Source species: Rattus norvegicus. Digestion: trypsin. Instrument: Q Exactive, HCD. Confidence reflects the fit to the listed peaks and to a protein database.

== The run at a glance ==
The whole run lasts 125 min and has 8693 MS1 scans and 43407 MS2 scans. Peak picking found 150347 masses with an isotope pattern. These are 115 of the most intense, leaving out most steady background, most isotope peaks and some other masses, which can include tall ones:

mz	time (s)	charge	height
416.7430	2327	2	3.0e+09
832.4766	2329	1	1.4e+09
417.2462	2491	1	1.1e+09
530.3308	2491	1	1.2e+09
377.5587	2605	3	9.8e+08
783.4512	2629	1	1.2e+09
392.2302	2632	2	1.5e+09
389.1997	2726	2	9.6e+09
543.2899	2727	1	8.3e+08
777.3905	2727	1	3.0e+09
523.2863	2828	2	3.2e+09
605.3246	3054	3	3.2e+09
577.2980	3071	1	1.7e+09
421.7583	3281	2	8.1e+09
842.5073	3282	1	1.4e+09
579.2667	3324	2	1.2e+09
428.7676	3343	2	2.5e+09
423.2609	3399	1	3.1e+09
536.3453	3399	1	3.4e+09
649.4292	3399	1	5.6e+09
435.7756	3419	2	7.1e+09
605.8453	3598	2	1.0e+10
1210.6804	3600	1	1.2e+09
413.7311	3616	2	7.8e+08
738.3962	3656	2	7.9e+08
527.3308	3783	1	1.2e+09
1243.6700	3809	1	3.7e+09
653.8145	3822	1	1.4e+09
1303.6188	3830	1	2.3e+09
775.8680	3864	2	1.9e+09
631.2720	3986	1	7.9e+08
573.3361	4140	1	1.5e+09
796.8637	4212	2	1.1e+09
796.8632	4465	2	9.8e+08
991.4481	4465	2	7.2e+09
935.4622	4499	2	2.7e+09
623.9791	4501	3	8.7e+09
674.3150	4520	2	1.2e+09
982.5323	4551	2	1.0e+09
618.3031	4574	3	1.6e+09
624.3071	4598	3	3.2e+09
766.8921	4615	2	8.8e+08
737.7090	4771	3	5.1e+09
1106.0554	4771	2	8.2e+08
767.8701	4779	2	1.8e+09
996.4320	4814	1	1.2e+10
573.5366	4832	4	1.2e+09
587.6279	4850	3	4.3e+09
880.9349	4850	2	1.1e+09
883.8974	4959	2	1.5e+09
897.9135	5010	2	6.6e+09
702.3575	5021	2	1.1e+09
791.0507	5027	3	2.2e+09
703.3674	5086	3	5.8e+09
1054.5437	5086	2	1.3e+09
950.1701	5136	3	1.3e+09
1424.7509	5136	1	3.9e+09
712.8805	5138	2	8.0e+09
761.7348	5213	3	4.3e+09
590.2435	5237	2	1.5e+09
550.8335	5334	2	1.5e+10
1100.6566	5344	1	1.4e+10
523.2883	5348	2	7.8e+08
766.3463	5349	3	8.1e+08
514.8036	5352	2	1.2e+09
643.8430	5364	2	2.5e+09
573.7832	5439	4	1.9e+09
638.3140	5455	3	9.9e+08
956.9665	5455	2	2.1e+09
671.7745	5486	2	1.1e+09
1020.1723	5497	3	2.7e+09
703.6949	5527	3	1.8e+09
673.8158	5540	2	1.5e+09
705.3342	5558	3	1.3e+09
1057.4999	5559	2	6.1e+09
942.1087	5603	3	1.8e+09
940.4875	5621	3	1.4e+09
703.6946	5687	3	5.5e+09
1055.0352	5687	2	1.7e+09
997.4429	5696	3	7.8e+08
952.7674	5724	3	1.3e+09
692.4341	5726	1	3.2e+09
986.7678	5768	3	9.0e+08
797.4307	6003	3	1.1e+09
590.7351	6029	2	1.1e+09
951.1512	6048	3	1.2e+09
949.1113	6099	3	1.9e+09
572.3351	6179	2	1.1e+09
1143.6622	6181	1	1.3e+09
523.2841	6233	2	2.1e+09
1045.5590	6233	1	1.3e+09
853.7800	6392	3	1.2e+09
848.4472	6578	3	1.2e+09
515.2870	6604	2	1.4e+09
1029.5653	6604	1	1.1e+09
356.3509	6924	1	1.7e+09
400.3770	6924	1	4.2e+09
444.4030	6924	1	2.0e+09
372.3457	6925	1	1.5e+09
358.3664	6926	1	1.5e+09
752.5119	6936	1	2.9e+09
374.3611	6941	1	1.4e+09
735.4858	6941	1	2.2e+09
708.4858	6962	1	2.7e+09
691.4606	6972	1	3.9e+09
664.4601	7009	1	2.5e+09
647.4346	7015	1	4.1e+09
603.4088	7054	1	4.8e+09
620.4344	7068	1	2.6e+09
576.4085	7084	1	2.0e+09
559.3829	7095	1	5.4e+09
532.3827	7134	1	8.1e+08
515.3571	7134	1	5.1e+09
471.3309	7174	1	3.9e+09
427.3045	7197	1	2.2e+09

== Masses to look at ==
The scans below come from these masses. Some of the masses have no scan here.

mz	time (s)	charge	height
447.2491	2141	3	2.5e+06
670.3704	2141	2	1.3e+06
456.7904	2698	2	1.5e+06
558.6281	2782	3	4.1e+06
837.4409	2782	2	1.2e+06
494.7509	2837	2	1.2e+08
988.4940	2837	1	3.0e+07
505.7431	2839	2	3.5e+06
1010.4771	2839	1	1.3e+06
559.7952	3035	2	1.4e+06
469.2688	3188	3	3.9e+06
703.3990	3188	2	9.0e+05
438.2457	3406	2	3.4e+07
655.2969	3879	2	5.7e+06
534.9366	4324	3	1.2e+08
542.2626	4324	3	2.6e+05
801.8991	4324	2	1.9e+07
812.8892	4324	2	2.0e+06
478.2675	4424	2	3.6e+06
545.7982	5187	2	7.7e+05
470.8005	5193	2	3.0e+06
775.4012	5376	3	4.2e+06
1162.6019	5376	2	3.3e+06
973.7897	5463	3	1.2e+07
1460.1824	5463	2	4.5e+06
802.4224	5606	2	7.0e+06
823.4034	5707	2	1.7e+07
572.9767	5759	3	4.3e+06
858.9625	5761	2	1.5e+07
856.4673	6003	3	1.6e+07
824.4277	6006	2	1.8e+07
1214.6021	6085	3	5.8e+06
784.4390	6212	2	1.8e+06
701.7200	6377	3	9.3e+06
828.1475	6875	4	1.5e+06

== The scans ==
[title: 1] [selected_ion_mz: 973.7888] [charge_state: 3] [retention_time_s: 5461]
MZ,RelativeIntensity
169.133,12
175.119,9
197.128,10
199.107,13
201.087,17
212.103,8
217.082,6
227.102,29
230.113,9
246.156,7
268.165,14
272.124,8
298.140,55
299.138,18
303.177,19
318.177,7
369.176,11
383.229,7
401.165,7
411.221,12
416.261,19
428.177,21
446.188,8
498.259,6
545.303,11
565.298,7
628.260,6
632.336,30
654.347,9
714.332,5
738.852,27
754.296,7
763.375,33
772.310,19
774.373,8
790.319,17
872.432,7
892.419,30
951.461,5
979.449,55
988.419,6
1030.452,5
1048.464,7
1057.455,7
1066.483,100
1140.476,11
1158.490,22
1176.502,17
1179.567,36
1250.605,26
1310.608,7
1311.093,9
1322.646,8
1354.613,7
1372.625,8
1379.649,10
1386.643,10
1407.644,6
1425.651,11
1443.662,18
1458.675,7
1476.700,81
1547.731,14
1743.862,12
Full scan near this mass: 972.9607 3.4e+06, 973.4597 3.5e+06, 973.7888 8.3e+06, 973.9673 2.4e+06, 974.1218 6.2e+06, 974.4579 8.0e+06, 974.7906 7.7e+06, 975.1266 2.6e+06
Ions assigned:
| m/z | ion |
|---|---|
| 1066.483 | y10 |
| 1476.700 | y14 |
| 298.140 | int(APE) |
| 979.449 | y9 |
| 1179.567 | y11 |
| 763.375 | y7 |
| 632.336 | y6 |
| 892.419 | y8 |
| 227.102 | int(PE) |
| 738.852 | y14^2+ |
| 1250.605 | y12 |
| 1158.490 | b13-18 |
| 416.261 | y4 |
| 303.177 | y3 |
| 772.310 | b9-18 |
| 1443.662 | b16 |
| 201.087 | b2 |
| 1176.502 | b13 |
| 790.319 | b9 |
| 268.165 | int(PVA) |
| 1547.731 | y15 |
| 199.107 | int(PT) |
| 169.133 | int(PV-28) |
| 1743.862 | y17 |
| 411.221 | int(PEAL) |
| 369.176 | int(APEA) |
| 545.303 | y5 |
| 1425.651 | b16-18 |
| 197.128 | int(PV) |
| 1379.649 | y13 |
| 175.119 | y1 |
| 272.124 | b3 |
| 774.373 | y15^2+ |
| 1372.625 | b15 |
| 1048.464 | y10-18 |
| 872.432 | y17^2+ |
| 246.156 | y2 |
| 401.165 | b4 |
| 565.298 | int(PVAPEA) |
| 1354.613 | b15-18 |
| 1458.675 | y14-18 |
| 217.082 | int(ES) |
| 628.260 | b7-18 |
| 988.419 | b11 |
| 498.259 | int(PEALS) |
Putative peptide: AEAESGTGSPTSTPVAPEALSSEMSELGAR
Estimated confidence: almost certain, 99%

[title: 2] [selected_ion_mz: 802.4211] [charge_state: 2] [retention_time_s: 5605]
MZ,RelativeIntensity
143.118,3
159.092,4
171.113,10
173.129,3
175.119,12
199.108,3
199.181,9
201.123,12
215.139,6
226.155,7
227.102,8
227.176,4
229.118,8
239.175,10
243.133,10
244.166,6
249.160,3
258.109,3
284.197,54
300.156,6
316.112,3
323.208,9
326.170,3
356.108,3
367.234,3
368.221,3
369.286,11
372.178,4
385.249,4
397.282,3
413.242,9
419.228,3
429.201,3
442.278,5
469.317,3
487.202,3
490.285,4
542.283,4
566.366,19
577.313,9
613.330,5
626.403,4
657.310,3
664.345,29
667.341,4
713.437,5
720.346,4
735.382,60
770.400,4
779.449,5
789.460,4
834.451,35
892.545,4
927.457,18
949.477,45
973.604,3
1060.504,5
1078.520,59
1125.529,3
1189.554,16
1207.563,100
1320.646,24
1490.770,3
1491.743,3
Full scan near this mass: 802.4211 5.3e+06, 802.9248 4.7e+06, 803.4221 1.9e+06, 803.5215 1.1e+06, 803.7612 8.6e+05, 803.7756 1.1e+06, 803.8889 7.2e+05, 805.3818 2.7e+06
Ions assigned:
| m/z | ion |
|---|---|
| 1207.563 | y11 |
| 735.382 | y7 |
| 1078.520 | y10 |
| 284.197 | b3 |
| 949.477 | y9 |
| 834.451 | y8 |
| 664.345 | y6 |
| 1320.646 | y12 |
| 1189.554 | y11-18 |
| 175.119 | y1 |
| 369.286 | a4 |
| 243.133 | int(IE) |
| 171.113 | b2 |
| 199.181 | int(LI-28) |
| 577.313 | y5 |
| 413.242 | int(GLIE) |
| 215.139 | int(IE-28) |
| 1060.504 | y10-18 |
| 372.178 | int(IEE) |
| 227.176 | int(LI) |
| 490.285 | y4 |
| 770.400 | b7 |
| 397.282 | b4 |
| 487.202 | int(IEED) |
| 143.118 | a2 |
Putative peptide: LGLIEEDVASSCVLR
Estimated confidence: almost certain, 99%

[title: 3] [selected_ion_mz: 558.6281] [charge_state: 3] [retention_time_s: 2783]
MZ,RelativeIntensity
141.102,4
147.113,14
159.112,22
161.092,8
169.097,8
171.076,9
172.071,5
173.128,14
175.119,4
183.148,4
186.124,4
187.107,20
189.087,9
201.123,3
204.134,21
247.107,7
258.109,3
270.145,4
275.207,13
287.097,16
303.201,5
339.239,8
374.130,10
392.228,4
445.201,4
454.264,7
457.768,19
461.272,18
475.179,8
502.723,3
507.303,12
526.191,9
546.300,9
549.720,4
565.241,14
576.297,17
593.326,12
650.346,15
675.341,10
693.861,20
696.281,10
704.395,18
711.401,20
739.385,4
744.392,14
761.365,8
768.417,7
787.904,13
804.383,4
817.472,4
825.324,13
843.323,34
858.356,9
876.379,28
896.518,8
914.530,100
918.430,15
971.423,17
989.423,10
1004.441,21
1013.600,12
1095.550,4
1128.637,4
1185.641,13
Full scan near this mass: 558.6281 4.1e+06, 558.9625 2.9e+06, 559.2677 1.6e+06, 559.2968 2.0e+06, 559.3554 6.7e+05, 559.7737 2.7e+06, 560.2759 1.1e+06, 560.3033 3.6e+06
Ions assigned:
| m/z | ion |
|---|---|
| 914.530 | y9 |
| 159.112 | a2 |
| 204.134 | y2 |
| 693.861 | y14^2+ |
| 187.107 | b2 |
| 457.768 | y9^2+ |
| 704.395 | y7 |
| 461.272 | y5 |
| 576.297 | y6 |
| 287.097 | int(NGD) |
| 650.346 | y13^2+ |
| 744.392 | y15^2+ |
| 173.128 | int(TV-28) |
| 147.113 | y1 |
| 787.904 | y16^2+ |
| 1185.641 | y12 |
| 507.303 | y10^2+ |
| 593.326 | y12^2+ |
| 1013.600 | y10 |
| 374.130 | int(SNGD) |
| 189.087 | int(ST) |
| 171.076 | int(ST-18) |
| 339.239 | int(PLK) |
| 161.092 | int(ST-28) |
| 169.097 | b2-18 |
| 896.518 | y9-18 |
| 454.264 | int(PLKD) |
| 172.071 | int(NG) |
| 303.201 | y3 |
| 817.472 | y8 |
| 1128.637 | y11 |
| 270.145 | b3-18 |
| 186.124 | y2-18 |
| 201.123 | int(TV) |
Putative peptide: VSTSNGDVPLKDGTVGK
Estimated confidence: almost certain, 99%

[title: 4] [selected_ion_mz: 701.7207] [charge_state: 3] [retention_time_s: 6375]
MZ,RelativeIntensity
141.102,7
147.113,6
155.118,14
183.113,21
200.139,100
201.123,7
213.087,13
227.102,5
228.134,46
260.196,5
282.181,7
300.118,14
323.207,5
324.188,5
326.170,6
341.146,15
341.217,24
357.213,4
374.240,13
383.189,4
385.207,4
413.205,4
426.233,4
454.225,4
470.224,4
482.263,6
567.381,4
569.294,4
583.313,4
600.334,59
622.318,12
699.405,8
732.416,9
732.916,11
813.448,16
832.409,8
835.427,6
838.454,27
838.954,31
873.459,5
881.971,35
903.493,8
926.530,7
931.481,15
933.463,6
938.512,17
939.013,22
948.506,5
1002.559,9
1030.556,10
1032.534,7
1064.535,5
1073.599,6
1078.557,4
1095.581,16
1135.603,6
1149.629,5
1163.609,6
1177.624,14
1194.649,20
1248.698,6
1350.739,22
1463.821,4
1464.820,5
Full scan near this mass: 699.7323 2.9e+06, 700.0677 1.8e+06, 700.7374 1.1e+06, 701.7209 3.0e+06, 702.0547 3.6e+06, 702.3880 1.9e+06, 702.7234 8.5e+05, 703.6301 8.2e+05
Ions assigned: no assignments
Putative peptide: unassigned

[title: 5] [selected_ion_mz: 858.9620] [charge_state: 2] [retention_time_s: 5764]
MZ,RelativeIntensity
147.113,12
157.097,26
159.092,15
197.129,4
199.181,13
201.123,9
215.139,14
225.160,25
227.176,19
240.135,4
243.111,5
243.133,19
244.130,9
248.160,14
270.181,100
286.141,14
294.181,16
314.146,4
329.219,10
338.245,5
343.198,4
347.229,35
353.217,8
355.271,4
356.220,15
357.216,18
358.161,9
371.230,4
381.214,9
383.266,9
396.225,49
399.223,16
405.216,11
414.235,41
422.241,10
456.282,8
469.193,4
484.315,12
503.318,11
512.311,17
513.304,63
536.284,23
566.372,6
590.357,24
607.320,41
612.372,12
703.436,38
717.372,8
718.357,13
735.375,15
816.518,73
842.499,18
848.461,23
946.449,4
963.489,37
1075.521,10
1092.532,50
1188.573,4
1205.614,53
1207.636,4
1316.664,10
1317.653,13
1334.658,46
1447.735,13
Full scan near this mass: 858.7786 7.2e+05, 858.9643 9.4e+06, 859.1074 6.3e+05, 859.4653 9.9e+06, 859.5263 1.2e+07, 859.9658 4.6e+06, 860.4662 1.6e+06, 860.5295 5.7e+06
Ions assigned:
| m/z | ion |
|---|---|
| 270.181 | b3 |
| 1205.614 | y10 |
| 1092.532 | y9 |
| 1334.658 | y11 |
| 607.320 | y5 |
| 963.489 | y8 |
| 157.097 | b2 |
| 536.284 | y4 |
| 848.461 | y7 |
| 243.133 | int(LE) |
| 227.176 | int(LL) |
| 512.311 | b5 |
| 294.181 | y2 |
| 735.375 | y6 |
| 356.220 | int(LLE) |
| 215.139 | int(LE-28) |
| 1447.735 | y12 |
| 199.181 | int(LL-28) |
| 718.357 | y6-17 |
| 484.315 | a5 |
| 147.113 | y1 |
| 405.216 | y3-17 |
| 422.241 | y3 |
| 358.161 | int(IED) |
| 383.266 | b4 |
| 314.146 | int(QAN) |
| 355.271 | a4 |
Putative peptide: GVLLEIEDLQANQFK
Estimated confidence: almost certain, 99%

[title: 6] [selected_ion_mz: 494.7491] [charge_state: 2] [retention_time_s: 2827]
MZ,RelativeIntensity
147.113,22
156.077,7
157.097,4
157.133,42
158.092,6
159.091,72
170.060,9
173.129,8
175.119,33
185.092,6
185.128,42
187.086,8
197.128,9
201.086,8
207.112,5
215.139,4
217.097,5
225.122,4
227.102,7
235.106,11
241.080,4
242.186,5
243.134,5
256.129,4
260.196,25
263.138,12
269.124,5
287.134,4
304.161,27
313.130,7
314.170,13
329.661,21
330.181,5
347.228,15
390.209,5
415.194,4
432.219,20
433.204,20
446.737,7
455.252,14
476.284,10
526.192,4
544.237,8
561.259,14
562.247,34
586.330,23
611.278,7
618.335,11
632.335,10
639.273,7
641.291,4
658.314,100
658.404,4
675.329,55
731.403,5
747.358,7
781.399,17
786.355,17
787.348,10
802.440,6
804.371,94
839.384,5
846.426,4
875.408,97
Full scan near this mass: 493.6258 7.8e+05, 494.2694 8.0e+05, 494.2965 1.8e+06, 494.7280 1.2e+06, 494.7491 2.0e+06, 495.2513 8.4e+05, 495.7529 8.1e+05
Ions assigned:
| m/z | ion |
|---|---|
| 875.408 | y7 |
| 804.371 | y6 |
| 675.329 | y5 |
| 185.128 | b2 |
| 157.133 | a2 |
| 562.247 | y4 |
| 175.119 | y1 |
| 304.161 | y2 |
| 433.204 | y3 |
| 786.355 | y6-18 |
| 314.170 | b3 |
| 787.348 | y6-17 |
| 544.237 | y4-18 |
| 201.086 | int(AE) |
| 158.092 | y1-17 |
| 243.134 | int(EL) |
| 415.194 | y3-18 |
| 215.139 | int(EL-28) |
| 287.134 | y2-17 |
| 225.122 | int(EL-18) |
Putative peptide: IAELEEER
Estimated confidence: almost certain, 99%
Further peaks fit a co-eluting peptide: SPAVTLNER, charge 2, m/z 493.77; its peaks: b2 185.092, b3 256.129, y5 632.335, y6 731.403, y7 802.440

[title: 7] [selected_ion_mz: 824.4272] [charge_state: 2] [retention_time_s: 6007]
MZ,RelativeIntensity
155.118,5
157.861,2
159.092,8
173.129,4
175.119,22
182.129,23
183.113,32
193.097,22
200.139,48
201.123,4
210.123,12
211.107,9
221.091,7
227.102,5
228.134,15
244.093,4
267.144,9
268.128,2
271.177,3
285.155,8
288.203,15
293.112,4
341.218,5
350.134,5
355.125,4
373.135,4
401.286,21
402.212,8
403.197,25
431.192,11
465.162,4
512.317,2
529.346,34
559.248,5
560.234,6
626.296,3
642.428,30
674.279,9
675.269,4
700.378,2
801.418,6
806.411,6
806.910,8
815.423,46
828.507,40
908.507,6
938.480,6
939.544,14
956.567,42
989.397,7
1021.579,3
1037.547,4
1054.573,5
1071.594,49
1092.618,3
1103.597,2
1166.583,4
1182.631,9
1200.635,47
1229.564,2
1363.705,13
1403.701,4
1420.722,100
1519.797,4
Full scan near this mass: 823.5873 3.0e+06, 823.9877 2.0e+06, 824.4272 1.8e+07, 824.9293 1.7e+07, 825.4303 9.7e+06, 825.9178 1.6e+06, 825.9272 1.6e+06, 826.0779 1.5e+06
Ions assigned:
| m/z | ion |
|---|---|
| 1420.722 | y11 |
| 1071.594 | y8 |
| 200.139 | a2 |
| 1200.635 | y9 |
| 815.423 | precursor-18^2+ |
| 956.567 | y7 |
| 828.507 | y6 |
| 529.346 | y4 |
| 642.428 | y5 |
| 175.119 | y1 |
| 193.097 | int(GY-28) |
| 401.286 | y3 |
| 288.203 | y2 |
| 228.134 | b2 |
| 939.544 | y7-17 |
| 1363.705 | y10 |
| 210.123 | b2-18 |
| 431.192 | b4-17 |
| 267.144 | b3-18 |
| 1182.631 | y9-18 |
| 211.107 | b2-17 |
| 674.279 | b6-18 |
| 285.155 | b3 |
| 159.092 | immonium W |
| 221.091 | int(GY) |
| 989.397 | b8-17 |
| 560.234 | b5-17 |
| 559.248 | b5-18 |
| 350.134 | int(GYE) |
| 1054.573 | y8-17 |
| 1403.701 | y11-17 |
| 1519.797 | y12 |
| 373.135 | int(EDQ) |
| 465.162 | int(GYED) |
| 293.112 | int(YE) |
| 244.093 | int(DQ) |
| 355.125 | int(EDQ-18) |
| 271.177 | y2-17 |
| 512.317 | y4-17 |
| 268.128 | b3-17 |
| 1229.564 | b10-18 |
Putative peptide: QVGYEDQWLQLLR
Estimated confidence: almost certain, 99%

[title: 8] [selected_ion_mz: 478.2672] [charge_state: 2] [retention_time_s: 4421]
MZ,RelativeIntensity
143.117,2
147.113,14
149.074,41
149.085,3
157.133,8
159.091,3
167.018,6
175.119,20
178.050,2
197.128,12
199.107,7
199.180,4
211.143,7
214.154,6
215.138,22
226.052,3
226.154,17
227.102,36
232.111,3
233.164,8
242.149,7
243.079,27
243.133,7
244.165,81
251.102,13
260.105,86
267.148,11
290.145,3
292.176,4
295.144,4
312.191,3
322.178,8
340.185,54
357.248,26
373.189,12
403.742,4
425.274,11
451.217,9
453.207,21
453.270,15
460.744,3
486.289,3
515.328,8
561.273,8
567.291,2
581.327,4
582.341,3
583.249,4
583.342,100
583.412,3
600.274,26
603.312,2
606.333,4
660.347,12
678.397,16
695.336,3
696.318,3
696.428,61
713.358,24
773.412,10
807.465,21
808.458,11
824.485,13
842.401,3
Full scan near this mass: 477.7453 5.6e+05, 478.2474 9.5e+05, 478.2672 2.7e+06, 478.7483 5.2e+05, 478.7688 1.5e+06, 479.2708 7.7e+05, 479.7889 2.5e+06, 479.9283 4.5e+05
Ions assigned:
| m/z | ion |
|---|---|
| 583.342 | y5 |
| 260.105 | b2 |
| 244.165 | y2 |
| 696.428 | y6 |
| 340.185 | int(LPE) |
| 227.102 | int(PE) |
| 243.079 | b2-17 |
| 357.248 | y3 |
| 215.138 | int(EL-28) |
| 807.465 | y7-17 |
| 226.154 | y2-18 |
| 453.270 | int(LPEL) |
| 147.113 | y1 |
| 824.485 | y7 |
| 373.189 | b3 |
| 211.143 | int(LP) |
| 243.133 | int(EL) |
| 199.107 | int(PE-28) |
| 242.149 | int(QL) |
| 214.154 | int(QL-28) |
| 403.742 | y7-18^2+ |
| 292.176 | y5^2+ |
| 486.289 | y4 |
| 232.111 | a2 |
| 695.336 | b6-17 |
Putative peptide: MQLPELPK
Estimated confidence: almost certain, 99%

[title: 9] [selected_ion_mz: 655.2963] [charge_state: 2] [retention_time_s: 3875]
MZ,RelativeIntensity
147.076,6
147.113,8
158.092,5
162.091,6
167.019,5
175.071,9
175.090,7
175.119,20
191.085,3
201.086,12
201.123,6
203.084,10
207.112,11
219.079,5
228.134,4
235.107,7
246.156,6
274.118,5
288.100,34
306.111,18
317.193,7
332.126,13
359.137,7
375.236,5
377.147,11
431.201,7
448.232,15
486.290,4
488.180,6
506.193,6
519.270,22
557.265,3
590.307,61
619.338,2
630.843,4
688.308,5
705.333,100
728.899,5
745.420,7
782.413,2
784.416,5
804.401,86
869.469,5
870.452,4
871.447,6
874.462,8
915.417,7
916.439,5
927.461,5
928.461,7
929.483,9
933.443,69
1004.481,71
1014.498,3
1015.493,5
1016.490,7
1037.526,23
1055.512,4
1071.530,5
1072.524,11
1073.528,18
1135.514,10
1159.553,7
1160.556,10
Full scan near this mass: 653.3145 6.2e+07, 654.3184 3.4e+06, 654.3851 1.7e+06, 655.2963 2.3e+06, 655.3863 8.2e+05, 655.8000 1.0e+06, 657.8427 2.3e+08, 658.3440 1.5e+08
Ions assigned: no assignments
Putative peptide: unknown

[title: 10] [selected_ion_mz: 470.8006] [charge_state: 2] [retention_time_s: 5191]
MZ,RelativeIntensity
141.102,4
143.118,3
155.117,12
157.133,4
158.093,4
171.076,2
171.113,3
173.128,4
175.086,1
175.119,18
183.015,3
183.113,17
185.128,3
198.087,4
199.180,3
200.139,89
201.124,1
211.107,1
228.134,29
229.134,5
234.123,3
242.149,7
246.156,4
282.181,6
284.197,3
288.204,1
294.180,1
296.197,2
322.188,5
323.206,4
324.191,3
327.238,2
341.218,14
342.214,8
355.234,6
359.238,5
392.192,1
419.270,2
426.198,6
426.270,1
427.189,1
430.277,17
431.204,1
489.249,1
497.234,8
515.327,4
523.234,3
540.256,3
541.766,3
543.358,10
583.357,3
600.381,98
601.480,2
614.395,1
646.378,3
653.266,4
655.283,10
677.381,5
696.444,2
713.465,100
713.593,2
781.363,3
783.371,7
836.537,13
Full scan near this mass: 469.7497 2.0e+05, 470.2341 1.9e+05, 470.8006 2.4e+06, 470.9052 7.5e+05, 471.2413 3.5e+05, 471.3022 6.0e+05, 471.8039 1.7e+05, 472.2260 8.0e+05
Ions assigned:
| m/z | ion |
|---|---|
| 713.465 | y7 |
| 600.381 | y6 |
| 200.139 | a2 |
| 228.134 | b2 |
| 175.119 | y1 |
| 430.277 | y4 |
| 341.218 | b3 |
| 543.358 | y5 |
| 342.214 | y3-17 |
| 242.149 | int(GLA) |
| 355.234 | int(LGLA) |
| 359.238 | y3 |
| 158.093 | y1-17 |
| 323.206 | b3-18 |
| 246.156 | y2 |
| 157.133 | int(LA-28) |
| 324.191 | b3-17 |
| 185.128 | int(LA) |
| 284.197 | int(LLG) |
| 171.113 | int(LG) |
| 583.357 | y6-17 |
| 143.118 | int(LG-28) |
| 696.444 | y7-17 |
| 211.107 | b2-17 |
Putative peptide: NLLGLALAR
Estimated confidence: almost certain, 99%

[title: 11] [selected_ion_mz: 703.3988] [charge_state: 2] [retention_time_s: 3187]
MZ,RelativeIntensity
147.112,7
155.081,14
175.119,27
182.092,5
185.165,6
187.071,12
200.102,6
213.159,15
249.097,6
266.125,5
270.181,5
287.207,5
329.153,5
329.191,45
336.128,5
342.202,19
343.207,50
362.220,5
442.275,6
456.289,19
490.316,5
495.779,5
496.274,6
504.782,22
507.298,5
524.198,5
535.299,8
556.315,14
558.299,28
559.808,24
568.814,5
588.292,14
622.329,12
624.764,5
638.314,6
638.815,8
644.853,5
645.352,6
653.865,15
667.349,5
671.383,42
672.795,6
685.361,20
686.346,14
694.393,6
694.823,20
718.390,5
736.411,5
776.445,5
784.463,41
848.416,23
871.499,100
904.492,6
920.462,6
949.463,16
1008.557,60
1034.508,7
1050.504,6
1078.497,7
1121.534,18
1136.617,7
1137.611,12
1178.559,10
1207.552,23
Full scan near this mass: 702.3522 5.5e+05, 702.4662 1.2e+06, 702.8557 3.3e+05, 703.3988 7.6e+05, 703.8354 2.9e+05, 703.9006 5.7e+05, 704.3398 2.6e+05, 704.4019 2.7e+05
Ions assigned:
| m/z | ion |
|---|---|
| 871.499 | y8 |
| 1008.557 | y9 |
| 343.207 | y3 |
| 671.383 | y6 |
| 784.463 | y7 |
| 558.299 | y5 |
| 175.119 | y1 |
| 559.808 | y10-18^2+ |
| 504.782 | y9^2+ |
| 653.865 | y12^2+ |
| 622.329 | b6 |
| 535.299 | b5 |
| 1136.617 | y10 |
| 645.352 | y12-17^2+ |
| 694.393 | precursor-18^2+ |
| 496.274 | y9-17^2+ |
| 266.125 | int(QH) |
| 644.853 | y12-18^2+ |
| 718.390 | b7-17 |
| 568.814 | y10^2+ |
| 495.779 | y9-18^2+ |
| 270.181 | b3 |
Putative peptide: VGIQHSLLSQPAR
Estimated confidence: almost certain, 99%

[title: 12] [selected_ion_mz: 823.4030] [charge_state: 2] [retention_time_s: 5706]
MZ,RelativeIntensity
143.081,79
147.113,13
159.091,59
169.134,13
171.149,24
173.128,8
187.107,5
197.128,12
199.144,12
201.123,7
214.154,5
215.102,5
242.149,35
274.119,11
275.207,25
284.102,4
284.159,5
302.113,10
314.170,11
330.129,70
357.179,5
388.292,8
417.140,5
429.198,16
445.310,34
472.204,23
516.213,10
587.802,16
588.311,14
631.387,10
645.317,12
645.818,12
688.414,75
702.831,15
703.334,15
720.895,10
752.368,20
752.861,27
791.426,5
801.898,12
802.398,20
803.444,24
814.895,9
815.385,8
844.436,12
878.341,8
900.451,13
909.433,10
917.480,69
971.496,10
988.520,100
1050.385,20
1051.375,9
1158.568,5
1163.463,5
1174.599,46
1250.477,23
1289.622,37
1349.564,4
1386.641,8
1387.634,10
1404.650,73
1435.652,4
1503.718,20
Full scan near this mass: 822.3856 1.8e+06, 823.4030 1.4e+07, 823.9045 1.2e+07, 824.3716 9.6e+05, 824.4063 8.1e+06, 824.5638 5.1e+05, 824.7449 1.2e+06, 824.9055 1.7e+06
Ions assigned:
| m/z | ion |
|---|---|
| 988.520 | y9 |
| 143.081 | b1 |
| 688.414 | y6 |
| 1404.650 | y12 |
| 330.129 | int(VDD) |
| 917.480 | y8 |
| 159.091 | immonium W |
| 1174.599 | y10 |
| 1289.622 | y11 |
| 242.149 | b2 |
| 445.310 | y4 |
| 275.207 | y2 |
| 803.444 | y7 |
| 472.204 | b4 |
| 1503.718 | y13 |
| 752.368 | y13^2+ |
| 587.802 | y10^2+ |
| 703.334 | y12^2+ isotope |
| 702.831 | y12^2+ |
| 900.451 | y8-17 |
| 147.113 | y1 |
| 645.818 | y11^2+ isotope |
| 645.317 | y11^2+ |
| 274.119 | int(DW-28) |
| 1387.634 | y12-17 |
| 631.387 | y5 |
| 302.113 | int(DW) |
| 971.496 | y9-17 |
| 814.895 | precursor-17^2+ |
| 1386.641 | y12-18 |
| 388.292 | y3 |
| 417.140 | int(DDW) |
| 357.179 | b3 |
| 215.102 | int(VD) |
| 187.107 | int(VD-28) |
| 214.154 | a2 |
Putative peptide: [Carbamyl]-VVDDWANDGWGLKK
Estimated confidence: more likely than not, 80%
Other possibilities: anything else, less likely, 20%

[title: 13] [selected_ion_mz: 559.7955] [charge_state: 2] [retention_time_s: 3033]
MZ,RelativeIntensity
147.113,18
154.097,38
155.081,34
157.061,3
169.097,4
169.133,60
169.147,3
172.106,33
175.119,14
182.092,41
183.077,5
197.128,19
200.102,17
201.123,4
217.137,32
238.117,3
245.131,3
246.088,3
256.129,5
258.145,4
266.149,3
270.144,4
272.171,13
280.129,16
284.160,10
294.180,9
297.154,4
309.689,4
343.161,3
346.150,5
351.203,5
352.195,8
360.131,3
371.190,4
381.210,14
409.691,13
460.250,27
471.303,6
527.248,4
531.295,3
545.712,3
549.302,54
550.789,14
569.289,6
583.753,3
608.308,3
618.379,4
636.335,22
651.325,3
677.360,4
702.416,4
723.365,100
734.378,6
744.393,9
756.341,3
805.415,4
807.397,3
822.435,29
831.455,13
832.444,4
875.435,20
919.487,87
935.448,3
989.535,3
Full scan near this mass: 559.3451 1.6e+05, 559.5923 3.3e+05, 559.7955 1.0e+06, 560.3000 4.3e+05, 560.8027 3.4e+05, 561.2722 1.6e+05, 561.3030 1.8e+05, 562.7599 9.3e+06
Ions assigned:
| m/z | ion |
|---|---|
| 723.365 | y7 |
| 919.487 | y9 |
| 169.133 | int(PV-28) |
| 549.302 | y5 |
| 182.092 | b2-18 |
| 172.106 | a2 |
| 822.435 | y8 |
| 460.250 | y9^2+ |
| 636.335 | y6 |
| 197.128 | int(PV) |
| 147.113 | y1 |
| 200.102 | b2 |
| 280.129 | b3-17 |
| 550.789 | precursor-18^2+ |
| 381.210 | y3 |
| 284.160 | int(PVS) |
| 294.180 | y2 |
| 183.077 | b2-17 |
| 256.129 | int(SPA) |
| 371.190 | int(PVSS) |
| 297.154 | b3 |
| 169.097 | int(AP) |
| 805.415 | y8-17 |
| 343.161 | int(SSPA) |
| 807.397 | b9-18 |
| 531.295 | y5-18 |
| 238.117 | int(SPA-18) |
| 266.149 | y5-18^2+ |
Putative peptide: QAPVSSPASFK
Estimated confidence: almost certain, 99%

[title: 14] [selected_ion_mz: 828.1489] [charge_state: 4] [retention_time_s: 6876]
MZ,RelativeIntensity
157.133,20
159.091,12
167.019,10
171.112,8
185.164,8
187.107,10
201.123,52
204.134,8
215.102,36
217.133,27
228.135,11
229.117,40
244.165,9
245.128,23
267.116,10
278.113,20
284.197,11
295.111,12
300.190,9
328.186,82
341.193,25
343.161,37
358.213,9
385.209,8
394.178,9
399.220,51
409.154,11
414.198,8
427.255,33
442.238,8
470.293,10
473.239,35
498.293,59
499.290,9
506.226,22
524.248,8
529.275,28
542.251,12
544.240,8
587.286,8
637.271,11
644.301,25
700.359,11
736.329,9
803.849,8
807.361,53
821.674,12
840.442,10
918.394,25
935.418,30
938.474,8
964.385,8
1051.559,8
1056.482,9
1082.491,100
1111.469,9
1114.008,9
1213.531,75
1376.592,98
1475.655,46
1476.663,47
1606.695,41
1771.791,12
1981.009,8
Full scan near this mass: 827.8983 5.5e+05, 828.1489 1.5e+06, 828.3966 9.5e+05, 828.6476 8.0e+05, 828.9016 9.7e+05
Ions assigned:
| m/z | ion |
|---|---|
| 1082.491 | y9 |
| 1376.592 | y11 |
| 328.186 | b3 |
| 1213.531 | y10 |
| 498.293 | b5 |
| 807.361 | y7 |
| 201.123 | int(DI-28) |
| 399.220 | int(DIVA) |
| 1476.663 | y12 isotope |
| 1475.655 | y12 |
| 1606.695 | y13 |
| 229.117 | int(DI) |
| 343.161 | int(IND) |
| 215.102 | b2 |
| 473.239 | int(DPFI) |
| 427.255 | b4 |
| 935.418 | y8 |
| 529.275 | y5 |
| 217.133 | int(PF-28) |
| 644.301 | y6 |
| 341.193 | y3 |
| 918.394 | y8-17 |
| 245.128 | int(PF) |
| 506.226 | int(DLNY) |
| 278.113 | int(NY) |
| 295.111 | int(YM) |
| 284.197 | int(IVA) |
| 409.154 | int(NYM) |
| 228.135 | int(IN) |
| 840.442 | b8 |
| 187.107 | a2 |
| 267.116 | int(YM-28) |
| 394.178 | int(YMV) |
| 300.190 | a3 |
| 358.213 | int(PFI) |
| 442.238 | y4 |
| 803.849 | y13^2+ |
| 414.198 | int(AIND) |
| 204.134 | y2 |
| 171.112 | int(VA) |
Putative peptide: VDIVAINDPFIDLNYMVYMFQYDSTHGK at M+1
Estimated confidence: highly likely, 90%

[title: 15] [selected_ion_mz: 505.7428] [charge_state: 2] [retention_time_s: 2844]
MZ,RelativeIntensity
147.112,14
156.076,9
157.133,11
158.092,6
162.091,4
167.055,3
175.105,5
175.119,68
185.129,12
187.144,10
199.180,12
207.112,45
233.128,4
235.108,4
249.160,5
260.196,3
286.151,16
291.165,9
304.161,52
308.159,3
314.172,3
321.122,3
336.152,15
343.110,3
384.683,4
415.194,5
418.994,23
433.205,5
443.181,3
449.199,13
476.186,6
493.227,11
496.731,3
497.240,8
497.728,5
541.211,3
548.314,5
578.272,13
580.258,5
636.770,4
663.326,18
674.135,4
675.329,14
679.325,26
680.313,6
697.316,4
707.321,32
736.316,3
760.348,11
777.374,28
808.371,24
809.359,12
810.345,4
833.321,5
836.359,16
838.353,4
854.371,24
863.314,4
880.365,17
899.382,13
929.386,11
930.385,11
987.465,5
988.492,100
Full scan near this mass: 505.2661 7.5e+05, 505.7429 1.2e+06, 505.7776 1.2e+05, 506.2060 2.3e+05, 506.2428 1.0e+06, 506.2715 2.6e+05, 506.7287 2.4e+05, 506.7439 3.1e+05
Compared with scan 6, this peptide measures about 21.99 Da heavier. Recurring here: that scan's b2, y1, y2, y3 and y5. Moved by the same mass: scan 6's b3 to 336.152.
Ions assigned:
| m/z | ion |
|---|---|
| 175.119 | y1 |
| 304.161 | y2 |
| 707.321 | b6 |
| 679.325 | a6 |
| 808.371 | a7 |
| 880.365 | y7-17 |
| 836.359 | b7 |
| 286.151 | y2-18 |
| 336.152 | b3 |
| 675.329 | y5 |
| 449.199 | y7^2+ |
| 185.129 | b2 |
| 157.133 | a2 |
| 158.092 | y1-17 |
| 433.205 | y3 |
| 415.194 | y3-18 |
| 308.159 | a3 |
| 496.731 | precursor-18^2+ |
Putative peptide: IAELEEER, carrying a sodium ion in place of a proton (+21.982 Da) at an undetermined site
Estimated confidence: highly likely, 90%

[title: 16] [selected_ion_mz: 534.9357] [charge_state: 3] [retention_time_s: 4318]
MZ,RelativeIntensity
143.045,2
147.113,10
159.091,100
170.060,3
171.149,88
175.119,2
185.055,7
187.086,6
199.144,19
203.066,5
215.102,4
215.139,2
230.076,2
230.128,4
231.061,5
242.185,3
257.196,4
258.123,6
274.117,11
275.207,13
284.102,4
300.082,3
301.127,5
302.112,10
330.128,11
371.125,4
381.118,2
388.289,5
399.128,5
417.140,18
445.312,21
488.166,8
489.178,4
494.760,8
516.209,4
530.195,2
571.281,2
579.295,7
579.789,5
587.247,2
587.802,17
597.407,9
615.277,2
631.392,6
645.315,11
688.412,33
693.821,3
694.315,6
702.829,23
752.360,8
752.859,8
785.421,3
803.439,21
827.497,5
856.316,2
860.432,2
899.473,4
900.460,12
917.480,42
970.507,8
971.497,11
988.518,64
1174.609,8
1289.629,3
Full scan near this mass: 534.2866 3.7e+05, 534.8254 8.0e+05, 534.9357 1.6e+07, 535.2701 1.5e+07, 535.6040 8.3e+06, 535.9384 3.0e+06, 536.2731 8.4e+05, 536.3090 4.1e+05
Ions assigned:
| m/z | ion |
|---|---|
| 159.091 | immonium W |
| 171.149 | a2 |
| 988.518 | y9 |
| 917.480 | y8 |
| 688.412 | y6 |
| 702.829 | y12^2+ |
| 445.312 | y4 |
| 803.439 | y7 |
| 199.144 | b2 |
| 417.140 | int(DDW) |
| 587.802 | y10^2+ |
| 275.207 | y2 |
| 900.460 | y8-17 |
| 971.497 | y9-17 |
| 330.128 | int(VDD) |
| 274.117 | int(DW-28) |
| 645.315 | y11^2+ |
| 302.112 | int(DW) |
| 147.113 | y1 |
| 752.859 | y13^2+ isotope |
| 752.360 | y13^2+ |
| 494.760 | y9^2+ |
| 970.507 | y9-18 |
| 631.392 | y5 |
| 694.315 | y12-17^2+ |
| 258.123 | int(WA) |
| 231.061 | int(DD) |
| 301.127 | int(GWG) |
| 203.066 | int(DD-28) |
| 388.289 | y3 |
| 215.102 | int(VD) |
| 516.209 | int(VDDW) |
| 257.196 | y2-18 |
| 899.473 | y8-18 |
| 230.128 | int(WA-28) |
| 1289.629 | y11 |
| 785.421 | y7-18 |
| 693.821 | y12-18^2+ |
| 242.185 | int(LK) |
| 615.277 | b5 |
| 230.076 | int(ND) |
Putative peptide: VVDDWANDGWGLKK
Estimated confidence: almost certain, 99%

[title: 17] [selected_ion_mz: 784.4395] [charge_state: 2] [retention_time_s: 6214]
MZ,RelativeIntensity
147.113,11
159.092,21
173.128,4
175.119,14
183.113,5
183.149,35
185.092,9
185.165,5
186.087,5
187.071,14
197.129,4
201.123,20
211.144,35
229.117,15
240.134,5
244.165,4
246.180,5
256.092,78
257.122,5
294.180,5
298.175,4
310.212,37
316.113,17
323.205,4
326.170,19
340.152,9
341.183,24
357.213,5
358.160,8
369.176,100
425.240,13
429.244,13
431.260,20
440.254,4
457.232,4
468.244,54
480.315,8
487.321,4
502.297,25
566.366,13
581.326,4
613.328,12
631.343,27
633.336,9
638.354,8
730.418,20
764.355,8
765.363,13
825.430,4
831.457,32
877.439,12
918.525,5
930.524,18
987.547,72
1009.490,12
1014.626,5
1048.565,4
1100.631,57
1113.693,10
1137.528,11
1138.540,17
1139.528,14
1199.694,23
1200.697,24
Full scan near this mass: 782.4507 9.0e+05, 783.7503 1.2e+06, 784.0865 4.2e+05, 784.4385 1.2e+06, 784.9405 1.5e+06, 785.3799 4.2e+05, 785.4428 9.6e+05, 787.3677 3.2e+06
Ions assigned:
| m/z | ion |
|---|---|
| 369.176 | b3 |
| 256.092 | b2 |
| 987.547 | y10 |
| 1100.631 | y11 |
| 468.244 | b4 |
| 310.212 | int(PIV) |
| 211.144 | int(PI) |
| 183.149 | int(PI-28) |
| 831.457 | y8 |
| 631.343 | y6 |
| 502.297 | y5 |
| 341.183 | a3 |
| 1200.697 | y12 isotope |
| 1199.694 | y12 |
| 201.123 | int(VT) |
| 431.260 | y4 |
| 930.524 | y9 |
| 229.117 | int(VE) |
| 613.328 | y6-18 |
| 147.113 | y1 |
| 480.315 | int(PIVIG) |
| 638.354 | b6 |
| 246.180 | y2 |
| 186.087 | int(GQ) |
| 183.113 | int(VT-18) |
| 357.213 | y3-17 |
| 257.122 | int(AGQ) |
| 173.128 | int(VT-28) |
| 1048.565 | b10-18 |
| 581.326 | b5 |
Putative peptide: [Carbamyl]-DPIVIGVTVEAGQVK
Estimated confidence: highly likely, 90%

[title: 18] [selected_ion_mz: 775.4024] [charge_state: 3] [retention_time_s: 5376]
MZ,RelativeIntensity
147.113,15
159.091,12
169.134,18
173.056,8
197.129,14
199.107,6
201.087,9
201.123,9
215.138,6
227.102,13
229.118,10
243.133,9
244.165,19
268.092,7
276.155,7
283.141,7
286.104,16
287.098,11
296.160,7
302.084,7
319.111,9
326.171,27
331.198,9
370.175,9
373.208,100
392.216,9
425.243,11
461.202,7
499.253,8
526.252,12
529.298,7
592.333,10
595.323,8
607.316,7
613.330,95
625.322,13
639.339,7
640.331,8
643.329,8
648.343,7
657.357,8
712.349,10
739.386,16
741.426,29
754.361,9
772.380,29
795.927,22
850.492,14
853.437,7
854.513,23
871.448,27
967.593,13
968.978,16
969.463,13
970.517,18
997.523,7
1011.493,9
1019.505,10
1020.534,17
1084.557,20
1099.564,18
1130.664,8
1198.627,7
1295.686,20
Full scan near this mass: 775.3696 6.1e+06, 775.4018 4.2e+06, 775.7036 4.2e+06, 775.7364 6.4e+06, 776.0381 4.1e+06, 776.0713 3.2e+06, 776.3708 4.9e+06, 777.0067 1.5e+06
Ions assigned:
| m/z | ion |
|---|---|
| 373.208 | y3 |
| 772.380 | b7 |
| 871.448 | b8 |
| 326.171 | int(PVE) |
| 1295.686 | y12 |
| 1099.564 | y10 |
| 970.517 | y9 |
| 147.113 | y1 |
| 625.322 | b6-18 |
| 526.252 | b5-18 |
| 1011.493 | b10-18 |
| 201.087 | b2 |
| 754.361 | b7-18 |
| 640.331 | y6-17 |
| 657.357 | y6 |
| 643.329 | b6 |
| 276.155 | y2 |
| 1198.627 | y11 |
| 529.298 | y5 |
| 639.339 | y6-18 |
| 853.437 | b8-18 |
| 648.343 | y12^2+ |
| 296.160 | b3-18 |
Putative peptide: EALETVEVSAPVEVVDQGVPEK
Estimated confidence: almost certain, 99%

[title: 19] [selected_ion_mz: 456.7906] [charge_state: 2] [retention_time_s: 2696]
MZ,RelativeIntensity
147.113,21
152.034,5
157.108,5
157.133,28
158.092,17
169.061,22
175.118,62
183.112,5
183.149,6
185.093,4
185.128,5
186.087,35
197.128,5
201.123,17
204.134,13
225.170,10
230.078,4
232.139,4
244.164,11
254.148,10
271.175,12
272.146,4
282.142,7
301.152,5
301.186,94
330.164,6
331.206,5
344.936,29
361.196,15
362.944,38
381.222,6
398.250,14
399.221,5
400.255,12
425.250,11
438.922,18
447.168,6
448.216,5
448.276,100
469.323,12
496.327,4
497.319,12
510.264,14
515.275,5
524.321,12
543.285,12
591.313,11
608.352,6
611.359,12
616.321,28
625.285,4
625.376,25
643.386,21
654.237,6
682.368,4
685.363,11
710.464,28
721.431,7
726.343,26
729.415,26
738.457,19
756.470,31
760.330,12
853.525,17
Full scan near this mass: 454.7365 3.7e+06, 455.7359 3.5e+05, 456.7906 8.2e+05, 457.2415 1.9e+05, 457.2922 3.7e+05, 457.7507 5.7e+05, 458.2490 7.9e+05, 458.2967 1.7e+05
Ions assigned:
| m/z | ion |
|---|---|
| 448.276 | precursor-17^2+ |
| 175.118 | y1 |
| 756.470 | y6 |
| 710.464 | a6 |
| 625.376 | b5 |
| 643.386 | y5 |
| 738.457 | b6 |
| 158.092 | y1-17 |
| 398.250 | b3 |
| 271.175 | y2-17 |
| 497.319 | b4 |
| 469.323 | a4 |
| 721.431 | b6-17 |
| 608.352 | b5-17 |
| 381.222 | b3-17 |
| 157.108 | y1-18 |
Putative peptide: RLQVQLR
Estimated confidence: almost certain, 98%

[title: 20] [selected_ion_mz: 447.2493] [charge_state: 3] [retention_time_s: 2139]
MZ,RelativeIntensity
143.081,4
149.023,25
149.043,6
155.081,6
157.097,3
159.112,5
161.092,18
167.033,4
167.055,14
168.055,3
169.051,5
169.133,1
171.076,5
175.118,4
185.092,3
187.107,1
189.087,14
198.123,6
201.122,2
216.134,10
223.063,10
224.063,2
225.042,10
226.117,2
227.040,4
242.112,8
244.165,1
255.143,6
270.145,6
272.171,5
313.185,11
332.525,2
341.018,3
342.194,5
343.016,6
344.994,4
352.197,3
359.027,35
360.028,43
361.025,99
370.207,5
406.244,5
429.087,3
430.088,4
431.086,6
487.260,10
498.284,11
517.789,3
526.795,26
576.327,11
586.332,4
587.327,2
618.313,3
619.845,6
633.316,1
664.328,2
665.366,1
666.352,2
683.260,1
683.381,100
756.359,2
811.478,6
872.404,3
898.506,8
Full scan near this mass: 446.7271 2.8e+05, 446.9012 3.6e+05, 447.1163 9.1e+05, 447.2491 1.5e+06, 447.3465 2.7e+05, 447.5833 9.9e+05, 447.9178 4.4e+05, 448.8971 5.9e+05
Ions assigned:
| m/z | ion |
|---|---|
| 683.381 | y6 |
| 526.795 | y10^2+ |
| 161.092 | a2 |
| 189.087 | b2 |
| 576.327 | y11^2+ |
| 313.185 | int(PSK) |
| 498.284 | y9^2+ |
| 487.260 | y4 |
| 216.134 | int(SK) |
| 898.506 | y8 |
| 242.112 | int(GPS) |
| 811.478 | y7 |
| 619.845 | y12^2+ |
| 198.123 | int(QP-28) |
| 270.145 | b3-18 |
| 255.143 | y2-17 |
| 155.081 | int(GP) |
| 342.194 | y6^2+ |
| 272.171 | y2 |
| 370.207 | int(GPSK) |
| 406.244 | y7^2+ |
| 159.112 | int(SV-28) |
| 171.076 | b2-18 |
| 175.118 | y1 |
| 586.332 | y5 |
| 517.789 | y10-18^2+ |
| 185.092 | int(PS) |
| 157.097 | int(VG) |
| 226.117 | int(QP) |
| 666.352 | y6-17 |
| 187.107 | int(SV) |
| 665.366 | y6-18 |
Putative peptide: TSVGPSKPVSQPR
Estimated confidence: almost certain, 99%

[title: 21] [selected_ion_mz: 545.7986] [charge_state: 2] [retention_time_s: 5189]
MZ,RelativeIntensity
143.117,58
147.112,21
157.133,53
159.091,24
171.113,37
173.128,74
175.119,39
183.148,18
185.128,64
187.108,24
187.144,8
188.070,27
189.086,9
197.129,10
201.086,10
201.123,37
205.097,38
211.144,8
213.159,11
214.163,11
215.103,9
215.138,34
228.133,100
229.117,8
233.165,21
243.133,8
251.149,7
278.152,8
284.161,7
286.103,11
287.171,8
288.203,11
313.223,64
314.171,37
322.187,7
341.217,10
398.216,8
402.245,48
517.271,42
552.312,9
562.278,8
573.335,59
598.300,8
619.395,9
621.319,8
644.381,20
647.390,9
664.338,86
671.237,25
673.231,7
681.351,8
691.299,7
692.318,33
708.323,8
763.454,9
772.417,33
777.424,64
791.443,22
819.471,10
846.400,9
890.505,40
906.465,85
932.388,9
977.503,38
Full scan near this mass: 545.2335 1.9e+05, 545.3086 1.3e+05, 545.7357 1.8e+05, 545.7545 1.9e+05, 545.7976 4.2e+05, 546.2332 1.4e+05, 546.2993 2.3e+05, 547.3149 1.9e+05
Ions assigned:
| m/z | ion |
|---|---|
| 664.338 | y5 |
| 906.465 | y7 |
| 185.128 | b2 |
| 777.424 | y6 |
| 157.133 | a2 |
| 402.245 | y3 |
| 517.271 | y4 |
| 175.119 | y1 |
| 977.503 | y8 |
| 314.171 | b3 |
Putative peptide: LAELFDLNR
Estimated confidence: almost certain, 99%

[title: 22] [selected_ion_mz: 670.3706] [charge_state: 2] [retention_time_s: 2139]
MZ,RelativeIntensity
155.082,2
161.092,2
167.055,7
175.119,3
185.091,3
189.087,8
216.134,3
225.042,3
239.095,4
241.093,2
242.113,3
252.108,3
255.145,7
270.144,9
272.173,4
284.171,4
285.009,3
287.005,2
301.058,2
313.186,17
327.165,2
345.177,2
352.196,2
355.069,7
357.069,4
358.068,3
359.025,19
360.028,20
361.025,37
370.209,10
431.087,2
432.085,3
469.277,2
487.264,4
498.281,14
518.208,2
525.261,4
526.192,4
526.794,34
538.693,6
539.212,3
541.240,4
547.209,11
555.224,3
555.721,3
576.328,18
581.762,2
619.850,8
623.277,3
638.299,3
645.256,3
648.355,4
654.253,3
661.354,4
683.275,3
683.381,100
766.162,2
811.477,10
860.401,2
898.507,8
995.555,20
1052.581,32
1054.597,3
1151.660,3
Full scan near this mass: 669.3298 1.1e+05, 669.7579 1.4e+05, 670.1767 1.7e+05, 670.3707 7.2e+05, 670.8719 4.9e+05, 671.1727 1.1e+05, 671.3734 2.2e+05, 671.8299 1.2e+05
Same neutral mass as scan 20, at another charge and at about the same time. Shared peaks include that scan's y4, y6, y7, y8, y9^2+, y10^2+, y11^2+ and y12^2+.
Ions assigned:
| m/z | ion |
|---|---|
| 683.381 | y6 |
| 526.794 | y10^2+ |
| 1052.581 | y10 |
| 995.555 | y9 |
| 576.328 | y11^2+ |
| 313.186 | int(PSK) |
| 498.281 | y9^2+ |
| 811.477 | y7 |
| 370.209 | int(GPSK) |
| 270.144 | b3-18 |
| 898.507 | y8 |
| 189.087 | b2 |
| 619.850 | y12^2+ |
| 255.145 | y2-17 |
| 487.264 | y4 |
| 661.354 | precursor-18^2+ |
| 272.173 | y2 |
| 1151.660 | y11 |
| 242.113 | int(GPS) |
| 216.134 | int(SK) |
| 175.119 | y1 |
| 185.091 | int(PS) |
| 345.177 | b4 |
| 155.082 | int(GP) |
| 327.165 | b4-18 |
| 161.092 | a2 |
Putative peptide: TSVGPSKPVSQPR
Estimated confidence: almost certain, 99%

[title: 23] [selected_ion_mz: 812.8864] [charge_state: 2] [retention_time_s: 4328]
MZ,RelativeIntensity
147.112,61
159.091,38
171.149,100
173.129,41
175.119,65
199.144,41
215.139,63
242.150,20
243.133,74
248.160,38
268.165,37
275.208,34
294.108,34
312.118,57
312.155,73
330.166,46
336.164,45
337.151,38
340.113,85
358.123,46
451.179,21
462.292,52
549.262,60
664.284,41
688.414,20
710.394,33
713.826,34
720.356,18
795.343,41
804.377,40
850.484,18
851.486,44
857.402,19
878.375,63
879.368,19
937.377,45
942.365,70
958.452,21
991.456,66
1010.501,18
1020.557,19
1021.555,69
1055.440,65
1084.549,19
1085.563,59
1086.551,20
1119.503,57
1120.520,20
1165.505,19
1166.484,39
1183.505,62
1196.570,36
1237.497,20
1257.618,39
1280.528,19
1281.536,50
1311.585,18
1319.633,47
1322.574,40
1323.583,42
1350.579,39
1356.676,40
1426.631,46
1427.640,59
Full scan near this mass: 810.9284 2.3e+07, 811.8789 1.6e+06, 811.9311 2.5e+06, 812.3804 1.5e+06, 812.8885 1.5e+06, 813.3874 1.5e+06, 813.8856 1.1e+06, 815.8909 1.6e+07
Compared with scan 16, this peptide measures about 21.97 Da heavier. Shared peaks include scan 16's b2, y1, y2 and y6. Shifted by that mass, divided by the ion's charge: scan 16's y9 to 1010.501, y11 to 1311.585, y12^2+ to 713.826.
Ions assigned:
| m/z | ion |
|---|---|
| 171.149 | a2 |
| 147.112 | y1 |
| 1427.640 | y12 isotope |
| 1426.631 | y12 |
| 937.377 | b8 |
| 1323.583 | a12 isotope |
| 199.144 | b2 |
| 1322.574 | a12 |
| 804.377 | precursor-17^2+ |
| 1350.579 | b12 |
| 159.091 | immonium W |
| 1196.570 | y10 |
| 713.826 | y12^2+ |
| 275.208 | y2 |
| 1237.497 | b11 |
| 688.414 | y6 |
| 1010.501 | y9 |
| 1311.585 | y11 |
Putative peptide: VVDDWANDGWGLKK plus a sodium ion in place of a proton (+21.982 Da), site not determined
Estimated confidence: highly likely, 90%

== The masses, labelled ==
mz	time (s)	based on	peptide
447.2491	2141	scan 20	TSVGPSKPVSQPR
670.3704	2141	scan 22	TSVGPSKPVSQPR
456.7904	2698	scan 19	RLQVQLR
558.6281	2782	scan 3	VSTSNGDVPLKDGTVGK
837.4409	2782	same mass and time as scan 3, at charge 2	VSTSNGDVPLKDGTVGK
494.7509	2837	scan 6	IAELEEER
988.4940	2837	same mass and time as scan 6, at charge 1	IAELEEER
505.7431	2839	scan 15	IAELEEER, carrying a sodium ion in place of a proton (+21.982 Da) at an undetermined site
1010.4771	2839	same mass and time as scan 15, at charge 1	IAELEEER + a sodium ion in place of a proton (+21.982 Da) (site open)
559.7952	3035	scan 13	QAPVSSPASFK
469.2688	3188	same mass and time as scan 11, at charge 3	VGIQHSLLSQPAR
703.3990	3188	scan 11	VGIQHSLLSQPAR
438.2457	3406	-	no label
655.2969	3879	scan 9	no label
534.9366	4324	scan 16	VVDDWANDGWGLKK
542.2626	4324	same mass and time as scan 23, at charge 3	VVDDWANDGWGLKK and a sodium ion in place of a proton (+21.982 Da), position not fixed by the fragments
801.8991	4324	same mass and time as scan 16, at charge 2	VVDDWANDGWGLKK
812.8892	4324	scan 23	VVDDWANDGWGLKK plus a sodium ion in place of a proton (+21.982 Da), site not determined
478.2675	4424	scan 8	MQLPELPK
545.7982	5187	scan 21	LAELFDLNR
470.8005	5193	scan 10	NLLGLALAR
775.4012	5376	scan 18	EALETVEVSAPVEVVDQGVPEK
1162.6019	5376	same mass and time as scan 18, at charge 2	EALETVEVSAPVEVVDQGVPEK
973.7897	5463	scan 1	AEAESGTGSPTSTPVAPEALSSEMSELGAR
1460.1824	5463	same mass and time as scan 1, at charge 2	AEAESGTGSPTSTPVAPEALSSEMSELGAR
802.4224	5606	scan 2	LGLIEEDVASSCVLR
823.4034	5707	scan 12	[Carbamyl]-VVDDWANDGWGLKK (uncertain)
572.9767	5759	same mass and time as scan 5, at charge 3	GVLLEIEDLQANQFK
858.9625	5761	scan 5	GVLLEIEDLQANQFK
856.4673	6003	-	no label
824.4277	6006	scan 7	QVGYEDQWLQLLR
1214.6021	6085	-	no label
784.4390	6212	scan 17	[Carbamyl]-DPIVIGVTVEAGQVK
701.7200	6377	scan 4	no label
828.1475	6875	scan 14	VDIVAINDPFIDLNYMVYMFQYDSTHGK at M+1